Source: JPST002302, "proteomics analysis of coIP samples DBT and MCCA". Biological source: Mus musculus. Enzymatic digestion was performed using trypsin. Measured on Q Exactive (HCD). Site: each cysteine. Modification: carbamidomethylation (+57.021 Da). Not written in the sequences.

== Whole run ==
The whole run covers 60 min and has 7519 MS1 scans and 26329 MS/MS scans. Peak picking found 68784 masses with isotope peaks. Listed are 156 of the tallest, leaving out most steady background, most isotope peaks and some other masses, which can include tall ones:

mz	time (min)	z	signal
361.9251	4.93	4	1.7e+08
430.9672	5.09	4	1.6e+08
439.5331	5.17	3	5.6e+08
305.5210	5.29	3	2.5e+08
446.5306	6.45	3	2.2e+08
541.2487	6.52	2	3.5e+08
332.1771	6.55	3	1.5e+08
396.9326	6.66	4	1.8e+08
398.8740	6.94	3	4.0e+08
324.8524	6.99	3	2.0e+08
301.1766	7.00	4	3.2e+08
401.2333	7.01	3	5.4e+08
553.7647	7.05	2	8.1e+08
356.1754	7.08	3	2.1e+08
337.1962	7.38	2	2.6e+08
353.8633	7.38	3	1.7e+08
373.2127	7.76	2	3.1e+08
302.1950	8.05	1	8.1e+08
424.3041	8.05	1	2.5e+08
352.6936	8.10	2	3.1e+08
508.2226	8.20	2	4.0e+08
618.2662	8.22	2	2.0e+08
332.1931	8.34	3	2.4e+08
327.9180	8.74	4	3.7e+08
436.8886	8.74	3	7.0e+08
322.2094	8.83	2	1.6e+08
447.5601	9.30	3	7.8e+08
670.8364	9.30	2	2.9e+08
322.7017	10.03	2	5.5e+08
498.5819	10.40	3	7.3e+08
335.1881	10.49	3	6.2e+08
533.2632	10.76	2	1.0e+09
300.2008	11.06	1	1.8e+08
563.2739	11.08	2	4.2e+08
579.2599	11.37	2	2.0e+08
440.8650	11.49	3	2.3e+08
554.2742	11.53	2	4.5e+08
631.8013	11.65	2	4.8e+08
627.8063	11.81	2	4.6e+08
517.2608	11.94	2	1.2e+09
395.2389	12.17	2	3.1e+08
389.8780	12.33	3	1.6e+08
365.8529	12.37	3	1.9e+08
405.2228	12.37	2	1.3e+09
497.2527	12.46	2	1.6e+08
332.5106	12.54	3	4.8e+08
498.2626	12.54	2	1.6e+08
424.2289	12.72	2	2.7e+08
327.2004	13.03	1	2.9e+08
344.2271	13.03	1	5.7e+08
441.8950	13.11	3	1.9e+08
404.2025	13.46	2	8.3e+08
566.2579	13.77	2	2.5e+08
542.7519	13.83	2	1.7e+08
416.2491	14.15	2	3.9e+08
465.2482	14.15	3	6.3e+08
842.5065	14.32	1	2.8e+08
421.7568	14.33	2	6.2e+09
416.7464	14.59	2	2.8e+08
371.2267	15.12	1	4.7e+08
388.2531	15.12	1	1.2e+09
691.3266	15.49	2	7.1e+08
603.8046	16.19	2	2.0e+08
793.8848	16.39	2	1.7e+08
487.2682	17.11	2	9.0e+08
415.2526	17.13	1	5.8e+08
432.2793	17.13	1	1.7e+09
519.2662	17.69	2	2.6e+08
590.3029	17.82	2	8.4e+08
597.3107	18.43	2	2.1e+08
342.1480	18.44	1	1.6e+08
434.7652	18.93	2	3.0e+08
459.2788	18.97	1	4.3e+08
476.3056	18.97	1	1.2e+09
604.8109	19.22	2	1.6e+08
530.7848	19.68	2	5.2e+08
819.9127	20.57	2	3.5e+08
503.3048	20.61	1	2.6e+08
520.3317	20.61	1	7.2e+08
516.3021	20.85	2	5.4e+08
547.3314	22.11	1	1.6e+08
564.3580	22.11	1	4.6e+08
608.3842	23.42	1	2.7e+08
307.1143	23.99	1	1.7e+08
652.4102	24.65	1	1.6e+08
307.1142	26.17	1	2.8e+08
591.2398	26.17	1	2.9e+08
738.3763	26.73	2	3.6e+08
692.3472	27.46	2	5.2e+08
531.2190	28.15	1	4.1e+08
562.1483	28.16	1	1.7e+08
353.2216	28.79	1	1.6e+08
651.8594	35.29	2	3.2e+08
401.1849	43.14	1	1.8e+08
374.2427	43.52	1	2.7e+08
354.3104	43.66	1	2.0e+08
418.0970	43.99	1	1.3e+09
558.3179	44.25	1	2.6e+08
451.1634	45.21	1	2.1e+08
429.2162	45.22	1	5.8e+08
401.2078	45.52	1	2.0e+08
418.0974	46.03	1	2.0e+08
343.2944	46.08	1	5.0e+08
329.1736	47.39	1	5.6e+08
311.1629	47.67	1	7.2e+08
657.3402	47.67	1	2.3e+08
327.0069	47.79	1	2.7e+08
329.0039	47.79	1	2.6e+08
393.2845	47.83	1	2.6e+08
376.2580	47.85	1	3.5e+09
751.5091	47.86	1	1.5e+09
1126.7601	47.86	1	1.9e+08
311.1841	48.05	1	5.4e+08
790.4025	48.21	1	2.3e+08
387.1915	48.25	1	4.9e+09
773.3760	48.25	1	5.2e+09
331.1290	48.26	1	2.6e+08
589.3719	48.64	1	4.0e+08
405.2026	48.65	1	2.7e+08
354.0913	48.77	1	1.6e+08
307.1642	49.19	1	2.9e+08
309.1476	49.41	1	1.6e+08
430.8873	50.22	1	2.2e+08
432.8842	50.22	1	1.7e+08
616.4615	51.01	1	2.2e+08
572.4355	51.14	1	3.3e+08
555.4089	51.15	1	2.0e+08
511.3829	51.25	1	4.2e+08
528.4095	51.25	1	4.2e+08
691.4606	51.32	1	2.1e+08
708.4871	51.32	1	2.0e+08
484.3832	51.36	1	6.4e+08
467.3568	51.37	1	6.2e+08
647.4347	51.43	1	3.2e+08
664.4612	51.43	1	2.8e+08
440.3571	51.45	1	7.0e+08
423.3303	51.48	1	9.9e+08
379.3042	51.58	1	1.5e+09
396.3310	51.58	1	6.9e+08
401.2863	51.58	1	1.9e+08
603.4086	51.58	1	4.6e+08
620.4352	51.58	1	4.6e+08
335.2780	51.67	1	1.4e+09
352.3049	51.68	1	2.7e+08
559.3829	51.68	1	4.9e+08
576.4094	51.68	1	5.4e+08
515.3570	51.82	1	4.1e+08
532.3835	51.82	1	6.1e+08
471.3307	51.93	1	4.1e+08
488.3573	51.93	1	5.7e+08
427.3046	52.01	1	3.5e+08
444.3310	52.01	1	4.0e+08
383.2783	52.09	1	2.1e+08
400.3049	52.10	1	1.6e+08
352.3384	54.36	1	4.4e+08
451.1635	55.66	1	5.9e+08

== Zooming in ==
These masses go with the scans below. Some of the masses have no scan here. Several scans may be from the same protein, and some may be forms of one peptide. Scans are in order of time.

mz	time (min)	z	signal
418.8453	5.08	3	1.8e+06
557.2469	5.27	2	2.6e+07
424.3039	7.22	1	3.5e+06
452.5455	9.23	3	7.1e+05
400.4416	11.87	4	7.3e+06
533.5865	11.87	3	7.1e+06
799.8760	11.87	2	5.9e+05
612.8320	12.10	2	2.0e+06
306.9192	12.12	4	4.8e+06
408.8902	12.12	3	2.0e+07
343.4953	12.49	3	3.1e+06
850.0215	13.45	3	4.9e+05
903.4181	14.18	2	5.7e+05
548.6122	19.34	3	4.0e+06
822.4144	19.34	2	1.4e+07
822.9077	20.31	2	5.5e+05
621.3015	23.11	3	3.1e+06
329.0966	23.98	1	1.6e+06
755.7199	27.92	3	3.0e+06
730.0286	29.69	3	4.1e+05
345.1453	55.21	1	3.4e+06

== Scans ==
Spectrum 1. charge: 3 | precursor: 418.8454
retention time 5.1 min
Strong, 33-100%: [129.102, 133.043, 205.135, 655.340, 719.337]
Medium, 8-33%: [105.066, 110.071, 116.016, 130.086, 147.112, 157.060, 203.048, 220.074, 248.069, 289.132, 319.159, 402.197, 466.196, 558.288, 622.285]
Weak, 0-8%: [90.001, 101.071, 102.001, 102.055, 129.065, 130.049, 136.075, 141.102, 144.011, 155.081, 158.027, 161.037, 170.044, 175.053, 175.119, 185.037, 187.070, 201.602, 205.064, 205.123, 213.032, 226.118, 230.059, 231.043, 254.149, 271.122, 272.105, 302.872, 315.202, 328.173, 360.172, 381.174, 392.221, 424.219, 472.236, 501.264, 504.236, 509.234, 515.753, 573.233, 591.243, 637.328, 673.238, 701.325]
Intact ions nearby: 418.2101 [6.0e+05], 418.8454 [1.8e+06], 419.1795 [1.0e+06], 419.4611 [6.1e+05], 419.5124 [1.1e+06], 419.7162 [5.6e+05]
Matched peaks:
129.102 y1-H2O+
130.086 y1-NH3+
133.043 a1+
147.112 y1+
220.074 a2+
230.059 b2-H2O+
248.069 b2+
254.149 int PGV
319.159 y3+
328.173 y7-CH4SO++
360.172 y7++
392.221 y8-CH4SO++
402.197 y4-CH4SO+
424.219 y8++
466.196 y4+
472.236 y9-CH4SO++
501.264 y5-CH4SO+
504.236 y9++
558.288 y6-CH4SO+
573.233 int PGVM(+15.99)GD
622.285 y6+
655.340 y7-CH4SO+
673.238 b6-NH3+
701.325 y7-H2O+
719.337 y7+
Sequence: CSCKPGVM(+15.99)GDK
Assignment confidence: very high
Other candidates: none

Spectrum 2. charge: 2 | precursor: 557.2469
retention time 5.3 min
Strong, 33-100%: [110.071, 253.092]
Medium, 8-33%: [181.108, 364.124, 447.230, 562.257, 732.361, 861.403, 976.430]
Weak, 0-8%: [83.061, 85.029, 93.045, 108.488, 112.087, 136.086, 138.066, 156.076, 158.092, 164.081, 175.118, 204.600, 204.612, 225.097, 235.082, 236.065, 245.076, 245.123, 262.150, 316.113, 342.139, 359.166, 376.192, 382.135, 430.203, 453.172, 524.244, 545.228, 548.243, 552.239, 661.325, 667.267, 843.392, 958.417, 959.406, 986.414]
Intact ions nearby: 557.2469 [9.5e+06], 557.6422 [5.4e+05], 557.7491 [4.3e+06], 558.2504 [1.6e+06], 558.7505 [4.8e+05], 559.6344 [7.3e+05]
Matched peaks:
110.071 imm(H)
112.087 imm(R-NH3)
158.092 y1-NH3+
175.118 y1+
225.097 a2+
235.082 b2-H2O+
253.092 b2+
548.243 precursor-H2O++
843.392 y7-H2O+
861.403 y7+
958.417 y8-H2O+
959.406 y8-NH3+
976.430 y8+
Sequence: HDPFASM(+15.99)HR
Assignment confidence: low
Other candidates: none

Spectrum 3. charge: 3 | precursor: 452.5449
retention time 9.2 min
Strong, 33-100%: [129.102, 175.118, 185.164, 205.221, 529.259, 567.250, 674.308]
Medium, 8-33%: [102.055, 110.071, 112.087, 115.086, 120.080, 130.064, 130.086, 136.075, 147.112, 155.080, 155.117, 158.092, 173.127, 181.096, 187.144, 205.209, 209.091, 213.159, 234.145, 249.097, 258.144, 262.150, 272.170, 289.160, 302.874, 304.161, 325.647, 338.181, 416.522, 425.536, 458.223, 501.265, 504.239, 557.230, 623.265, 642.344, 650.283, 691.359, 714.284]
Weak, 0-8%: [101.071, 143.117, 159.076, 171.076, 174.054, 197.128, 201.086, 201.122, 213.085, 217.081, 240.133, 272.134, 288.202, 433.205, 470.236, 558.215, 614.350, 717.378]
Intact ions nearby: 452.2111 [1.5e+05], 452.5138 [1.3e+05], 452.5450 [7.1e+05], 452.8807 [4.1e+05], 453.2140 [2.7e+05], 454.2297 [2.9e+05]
Matched peaks:
102.055 imm(E)
112.087 imm(R-NH3)
136.075 imm(Y)
158.092 y1-NH3+
175.118 y1+
240.133 b2-H2O+
258.144 b2+
272.134 y2-NH3+
289.160 y2+
458.223 b4+
501.265 a5+
529.259 b5+
567.250 y4+
614.350 a6+
642.344 b6+
650.283 y5-CH4SO+
714.284 y5+
Sequence: KQ(+0.98)EAAIM(+15.99)DYNR
Assignment confidence: very high
Other candidates: none

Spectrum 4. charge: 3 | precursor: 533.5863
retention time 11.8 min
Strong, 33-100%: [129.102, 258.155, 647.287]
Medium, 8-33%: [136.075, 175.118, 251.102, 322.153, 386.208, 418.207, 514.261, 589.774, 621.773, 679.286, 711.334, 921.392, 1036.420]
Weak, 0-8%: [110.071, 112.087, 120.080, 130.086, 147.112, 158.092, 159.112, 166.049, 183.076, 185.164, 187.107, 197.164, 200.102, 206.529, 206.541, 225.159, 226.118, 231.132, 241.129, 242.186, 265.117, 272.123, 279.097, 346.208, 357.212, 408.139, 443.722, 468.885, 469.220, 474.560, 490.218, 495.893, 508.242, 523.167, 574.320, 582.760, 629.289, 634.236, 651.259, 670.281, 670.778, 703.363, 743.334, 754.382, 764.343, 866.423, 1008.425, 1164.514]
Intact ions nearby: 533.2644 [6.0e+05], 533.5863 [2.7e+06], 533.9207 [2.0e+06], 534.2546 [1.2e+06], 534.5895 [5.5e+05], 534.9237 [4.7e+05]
Matched peaks:
112.087 imm(R-NH3)
136.075 imm(Y)
158.092 y1-NH3+
175.118 y1+
225.159 b2-NH3+
242.186 b2+
258.155 y2-CH4SO+
322.153 y2+
357.212 b3+
386.208 y6-CH4SO++
408.139 int DYE
418.207 y6++
495.893 y11+++
514.261 int EDLR
523.167 int DYED
589.774 y9-CH4SO++
621.773 y9++
647.287 y10-CH4SO++
670.281 y10-H2O++
670.778 y10-NH3++
679.286 y10++
711.334 y11-CH4SO++
743.334 y11++
764.343 b6+
Sequence: LKDYEDLREDM(+15.99)R
Assignment confidence: very high
Other candidates: none

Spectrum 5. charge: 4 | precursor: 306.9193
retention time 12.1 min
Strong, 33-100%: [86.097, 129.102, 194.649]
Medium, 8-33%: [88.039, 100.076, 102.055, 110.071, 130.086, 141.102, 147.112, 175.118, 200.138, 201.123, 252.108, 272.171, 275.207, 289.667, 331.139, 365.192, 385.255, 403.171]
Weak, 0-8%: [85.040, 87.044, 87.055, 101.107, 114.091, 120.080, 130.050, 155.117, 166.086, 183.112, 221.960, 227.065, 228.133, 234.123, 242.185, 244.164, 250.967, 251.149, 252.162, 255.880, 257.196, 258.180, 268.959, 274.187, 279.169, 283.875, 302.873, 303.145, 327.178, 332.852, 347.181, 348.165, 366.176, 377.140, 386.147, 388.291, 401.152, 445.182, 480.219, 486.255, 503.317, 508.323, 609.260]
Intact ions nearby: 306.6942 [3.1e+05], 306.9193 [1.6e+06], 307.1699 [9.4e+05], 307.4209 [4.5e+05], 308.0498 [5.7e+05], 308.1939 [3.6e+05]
Matched peaks:
86.097 imm(L/I)
87.055 imm(N)
88.039 a1+
101.107 imm(K)
102.055 imm(E)
110.071 imm(H)
129.102 y1-H2O+
130.086 y1-NH3+
147.112 y1+
194.649 y3++
200.138 int NL-CO
201.123 a2+
228.133 int NL
242.185 int IK
251.149 int IH
252.108 int HN
252.162 y4++
257.196 y2-H2O+
258.180 y2-NH3+
275.207 y2+
332.852 y8+++
348.165 b3-H2O+
365.192 int IHN
366.176 b3+
388.291 y3+
480.219 b4+
486.255 int EDIK
503.317 y4+
Sequence: DIHNLEDIKK
Assignment confidence: very high
Other candidates: none

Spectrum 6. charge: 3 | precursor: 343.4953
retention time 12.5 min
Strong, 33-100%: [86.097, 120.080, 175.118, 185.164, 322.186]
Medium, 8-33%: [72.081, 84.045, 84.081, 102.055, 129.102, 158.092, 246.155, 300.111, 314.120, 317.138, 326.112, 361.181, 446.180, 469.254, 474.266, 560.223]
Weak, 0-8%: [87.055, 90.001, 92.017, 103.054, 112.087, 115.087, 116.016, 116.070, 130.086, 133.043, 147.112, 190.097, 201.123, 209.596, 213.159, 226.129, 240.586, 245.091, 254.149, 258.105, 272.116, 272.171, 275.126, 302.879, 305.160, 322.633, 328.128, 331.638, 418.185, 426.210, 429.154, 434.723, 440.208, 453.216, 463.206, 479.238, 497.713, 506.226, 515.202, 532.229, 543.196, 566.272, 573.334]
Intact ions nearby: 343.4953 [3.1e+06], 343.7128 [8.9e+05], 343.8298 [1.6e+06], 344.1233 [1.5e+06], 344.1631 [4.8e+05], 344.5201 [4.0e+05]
Matched peaks:
84.045 imm(E-H2O)
87.055 imm(N)
102.055 imm(E)
112.087 imm(R-NH3)
120.080 imm(F)
133.043 a1+
158.092 y1-NH3+
175.118 y1+
300.111 b2-NH3+
305.160 y2-NH3+
317.138 b2+
322.186 y2+
418.185 a3+
426.210 y6-NH3++
429.154 b3-NH3+
434.723 y6++
446.180 b3+
469.254 y3+
532.229 a4+
543.196 b4-NH3+
560.223 b4+
566.272 y4-NH3+
Sequence: CRENFFR
Assignment confidence: very high
Other candidates: none

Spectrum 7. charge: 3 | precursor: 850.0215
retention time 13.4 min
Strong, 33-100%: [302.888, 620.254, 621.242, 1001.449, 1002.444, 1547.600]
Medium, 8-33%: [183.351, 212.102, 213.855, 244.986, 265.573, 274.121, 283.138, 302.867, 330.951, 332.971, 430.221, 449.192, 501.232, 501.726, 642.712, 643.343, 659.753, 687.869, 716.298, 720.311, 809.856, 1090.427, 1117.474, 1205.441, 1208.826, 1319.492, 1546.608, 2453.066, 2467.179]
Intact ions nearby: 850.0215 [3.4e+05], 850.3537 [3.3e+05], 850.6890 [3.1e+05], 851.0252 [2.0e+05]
Matched peaks:
274.121 b2+
283.138 int PNA
430.221 b3+
449.192 y3+
501.726 y9++
621.242 y5+
659.753 b10++
716.298 b11++
720.311 y6+
1002.444 y9+
1117.474 y10+
1546.608 b12+
1547.600 b12+ isotope
Sequence: LCRPCQCNDNIDPNAVGN(+0.98)CNR
Assignment confidence: moderate
Other candidates: LCRPCQCN(+0.98)DNIDPNAVGNCNR, very low
Same sequence; the site is what is uncertain.

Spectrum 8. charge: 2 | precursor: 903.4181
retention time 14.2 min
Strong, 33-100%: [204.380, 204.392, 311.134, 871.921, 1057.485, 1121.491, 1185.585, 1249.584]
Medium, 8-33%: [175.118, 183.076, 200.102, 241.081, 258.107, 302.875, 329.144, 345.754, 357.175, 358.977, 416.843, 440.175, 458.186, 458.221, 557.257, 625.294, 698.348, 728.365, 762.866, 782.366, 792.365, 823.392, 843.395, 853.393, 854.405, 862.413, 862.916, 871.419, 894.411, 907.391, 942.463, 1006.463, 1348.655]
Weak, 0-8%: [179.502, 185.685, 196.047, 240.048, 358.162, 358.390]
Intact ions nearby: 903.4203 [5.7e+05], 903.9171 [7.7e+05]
Matched peaks:
175.118 y1+
183.076 b2-H2O+
311.134 b3-H2O+
329.144 b3+
357.175 int QEV
440.175 b4-H2O+
458.186 b4+
458.221 int KDVD
557.257 b5+
625.294 y10++
728.365 y6-CH4SO+
782.366 b7-H2O+
792.365 y6+
843.395 y7-CH4SO+
871.419 precursor-CH4SO++
871.921 precursor-CH4SO++ isotope
894.411 precursor-H2O++
907.391 y7+
942.463 y8-CH4SO+
1006.463 y8+
1057.485 y9-CH4SO+
1121.491 y9+
1185.585 y10-CH4SO+
1249.584 y10+
1348.655 y11+
Sequence: EAQEVKDVDQNLM(+15.99)DR
Assignment confidence: very high
Other candidates: none

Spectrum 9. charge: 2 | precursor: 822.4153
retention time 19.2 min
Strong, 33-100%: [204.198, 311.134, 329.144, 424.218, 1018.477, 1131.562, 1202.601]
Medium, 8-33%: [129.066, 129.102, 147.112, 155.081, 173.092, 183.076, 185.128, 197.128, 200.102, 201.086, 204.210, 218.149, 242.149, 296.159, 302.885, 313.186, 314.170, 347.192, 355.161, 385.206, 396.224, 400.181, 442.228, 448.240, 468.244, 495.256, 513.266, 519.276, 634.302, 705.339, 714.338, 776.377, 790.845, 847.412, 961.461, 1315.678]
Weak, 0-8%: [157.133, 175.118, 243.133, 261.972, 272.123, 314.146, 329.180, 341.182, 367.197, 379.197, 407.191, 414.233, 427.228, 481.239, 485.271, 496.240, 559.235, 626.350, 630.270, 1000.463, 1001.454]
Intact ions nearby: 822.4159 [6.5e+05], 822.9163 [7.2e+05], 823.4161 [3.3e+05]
Matched peaks:
129.102 y1-H2O+
147.112 y1+
157.133 int LA-CO
173.092 a2+
183.076 b2-H2O+
185.128 int LA
200.102 int AQ
201.086 b2+
218.149 y2+
242.149 int QL
311.134 b3-H2O+
313.186 int AQL
314.146 int GNAA
329.144 b3+
329.180 y3-H2O+
347.192 y3+
414.233 a4+
442.228 b4+
448.240 y4+
485.271 a5+
495.256 b5-H2O+
496.240 b5-NH3+
513.266 b5+
519.276 y5+
626.350 b6+
634.302 y6+
705.339 y7+
776.377 y8+
847.412 y9+
961.461 y10+
1000.463 y11-H2O+
1001.454 y11-NH3+
1018.477 y11+
1131.562 y12+
1202.601 y13+
1315.678 y14+
Sequence: EAQLALGNAAADATEAK
Assignment confidence: very high
Other candidates: none

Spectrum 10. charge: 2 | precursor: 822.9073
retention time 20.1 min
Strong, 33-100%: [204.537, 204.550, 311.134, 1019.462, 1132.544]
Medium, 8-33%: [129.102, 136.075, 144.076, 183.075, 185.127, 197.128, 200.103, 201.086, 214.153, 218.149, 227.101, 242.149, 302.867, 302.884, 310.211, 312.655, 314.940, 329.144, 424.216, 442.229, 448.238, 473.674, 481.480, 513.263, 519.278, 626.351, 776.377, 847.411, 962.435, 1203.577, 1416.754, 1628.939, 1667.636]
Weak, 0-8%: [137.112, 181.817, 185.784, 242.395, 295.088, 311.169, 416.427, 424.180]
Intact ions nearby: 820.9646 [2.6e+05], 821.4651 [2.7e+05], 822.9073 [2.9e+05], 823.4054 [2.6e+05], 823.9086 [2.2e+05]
Against scan 9, the neutral mass is about 0.98 Da heavier. The peaks in common include scan 9's b4+, b5+, b6+, y2+, y4+, y5+, y8+ and y9+. Shifted by that mass: scan 9's y10+ to 962.435, y11+ to 1019.462, y12+ to 1132.544, y13+ to 1203.577.
Matched peaks:
129.102 y1-H2O+
183.075 b2-H2O+
185.127 int LA
200.103 int AQ
201.086 b2+
214.153 int QL-CO
218.149 y2+
242.149 int QL
311.134 b3-H2O+
329.144 b3+
442.229 b4+
448.238 y4+
513.263 b5+
519.278 y5+
626.351 b6+
776.377 y8+
847.411 y9+
962.435 y10+
1019.462 y11+
1132.544 y12+
1203.577 y13+
Sequence: EAQLALGN(+0.98)AAADATEAK
Assignment confidence: high
Other candidates: none

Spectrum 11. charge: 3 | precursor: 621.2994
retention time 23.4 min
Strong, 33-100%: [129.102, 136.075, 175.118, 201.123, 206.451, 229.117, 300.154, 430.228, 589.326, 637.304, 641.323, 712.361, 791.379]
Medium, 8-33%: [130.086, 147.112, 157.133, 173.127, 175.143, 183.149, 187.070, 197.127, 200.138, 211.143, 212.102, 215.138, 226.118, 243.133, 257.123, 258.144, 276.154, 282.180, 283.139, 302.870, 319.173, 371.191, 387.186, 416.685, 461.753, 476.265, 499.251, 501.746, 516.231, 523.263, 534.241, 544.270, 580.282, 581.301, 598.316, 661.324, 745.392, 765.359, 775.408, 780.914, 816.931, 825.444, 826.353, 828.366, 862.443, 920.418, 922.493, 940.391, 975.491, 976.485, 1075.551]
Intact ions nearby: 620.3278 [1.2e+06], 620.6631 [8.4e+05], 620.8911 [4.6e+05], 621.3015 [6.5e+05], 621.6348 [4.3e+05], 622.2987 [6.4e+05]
Matched peaks:
129.102 y1-H2O+
130.086 y1-NH3+
147.112 y1+
282.180 int PLA
283.139 int APN
430.228 y4+
461.753 y9++
544.270 y5+
641.323 y6+
712.361 y7+
765.359 b14++
825.444 y8+
826.353 b7+
922.493 y9+
940.391 b8+
1075.551 y11-H2O+
Sequence: CKEGFFGNPLAPNPADK
Assignment confidence: very high
Other candidates: none
Probable second peptide in the scan: LEQQVDDLEGSLEQEK/3 at m/z 620.63, with b2+ 243.133, y2+ 276.154, b3+ 371.191, b4+ 499.251, b5+ 598.316, b7+ 828.366

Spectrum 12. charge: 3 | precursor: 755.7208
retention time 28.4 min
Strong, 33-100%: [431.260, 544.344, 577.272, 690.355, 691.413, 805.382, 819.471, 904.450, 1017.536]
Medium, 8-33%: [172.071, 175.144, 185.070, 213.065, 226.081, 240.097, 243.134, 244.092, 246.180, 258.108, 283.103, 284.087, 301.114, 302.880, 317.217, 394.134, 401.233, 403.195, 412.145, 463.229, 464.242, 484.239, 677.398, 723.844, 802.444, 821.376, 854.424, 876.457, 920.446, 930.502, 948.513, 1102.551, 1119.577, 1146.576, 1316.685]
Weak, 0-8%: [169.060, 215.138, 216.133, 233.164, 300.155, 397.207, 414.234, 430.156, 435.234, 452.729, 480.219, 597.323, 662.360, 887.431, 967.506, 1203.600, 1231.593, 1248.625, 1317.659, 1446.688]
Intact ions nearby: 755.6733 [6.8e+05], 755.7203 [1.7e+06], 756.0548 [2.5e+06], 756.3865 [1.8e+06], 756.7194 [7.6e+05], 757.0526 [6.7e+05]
Matched peaks: none made
Sequence: unknown

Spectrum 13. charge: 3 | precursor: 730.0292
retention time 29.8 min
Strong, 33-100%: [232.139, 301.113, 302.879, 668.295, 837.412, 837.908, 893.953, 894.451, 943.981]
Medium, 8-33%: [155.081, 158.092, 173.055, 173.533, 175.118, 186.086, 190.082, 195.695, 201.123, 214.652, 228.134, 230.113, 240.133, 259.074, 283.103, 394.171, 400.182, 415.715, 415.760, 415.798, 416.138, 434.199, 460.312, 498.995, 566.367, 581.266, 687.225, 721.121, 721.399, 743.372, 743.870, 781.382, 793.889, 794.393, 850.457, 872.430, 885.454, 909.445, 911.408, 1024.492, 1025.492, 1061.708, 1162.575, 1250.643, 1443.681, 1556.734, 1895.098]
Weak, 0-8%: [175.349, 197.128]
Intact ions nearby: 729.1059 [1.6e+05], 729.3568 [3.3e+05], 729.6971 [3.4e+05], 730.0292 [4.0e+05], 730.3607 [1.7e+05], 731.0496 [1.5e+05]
Matched peaks: none made
Sequence: none found

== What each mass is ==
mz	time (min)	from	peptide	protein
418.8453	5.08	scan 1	CSCKPGVM(+15.99)GDK	Lamc1
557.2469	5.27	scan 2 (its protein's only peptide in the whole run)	HDPFASM(+15.99)HR (uncertain)	Pax5, if the peptide is right (rests on one peptide)
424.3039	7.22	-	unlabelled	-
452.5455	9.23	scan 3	KQ(+0.98)EAAIM(+15.99)DYNR	Lamc1
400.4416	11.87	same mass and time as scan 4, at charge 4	LKDYEDLREDM(+15.99)R	Lamc1
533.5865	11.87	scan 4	LKDYEDLREDM(+15.99)R	Lamc1
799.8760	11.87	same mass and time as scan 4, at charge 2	LKDYEDLREDM(+15.99)R	Lamc1
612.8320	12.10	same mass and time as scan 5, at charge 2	DIHNLEDIKK	Lamc1
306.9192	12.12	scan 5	DIHNLEDIKK	Lamc1
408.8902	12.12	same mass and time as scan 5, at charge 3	DIHNLEDIKK	Lamc1
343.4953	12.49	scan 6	CRENFFR	Lamc1
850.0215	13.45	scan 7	LCRPCQCNDNIDPNAVGN(+0.98)CNR (uncertain)	Lamc1, if the peptide is right
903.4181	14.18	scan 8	EAQEVKDVDQNLM(+15.99)DR	Lamc1
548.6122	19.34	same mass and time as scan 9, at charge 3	EAQLALGNAAADATEAK	Lamc1
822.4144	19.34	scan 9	EAQLALGNAAADATEAK	Lamc1
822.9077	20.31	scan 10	EAQLALGN(+0.98)AAADATEAK	Lamc1
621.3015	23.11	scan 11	CKEGFFGNPLAPNPADK	Lamc1
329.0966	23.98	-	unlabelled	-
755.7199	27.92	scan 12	unlabelled	-
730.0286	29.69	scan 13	unlabelled	-
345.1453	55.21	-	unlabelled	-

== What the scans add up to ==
- Scans 1, 3, 4, 5, 6, 8, 9, 10 and 11: 8 peptides of Laminin subunit gamma-1 (Lamc1, P02468). These scans cover residues 380-386, 414-424, 862-878, 1086-1100, 1302-1313, 1405-1421, 1565-1575 and 1583-1592 of its 1607 residues. Scan 7 may belong here too.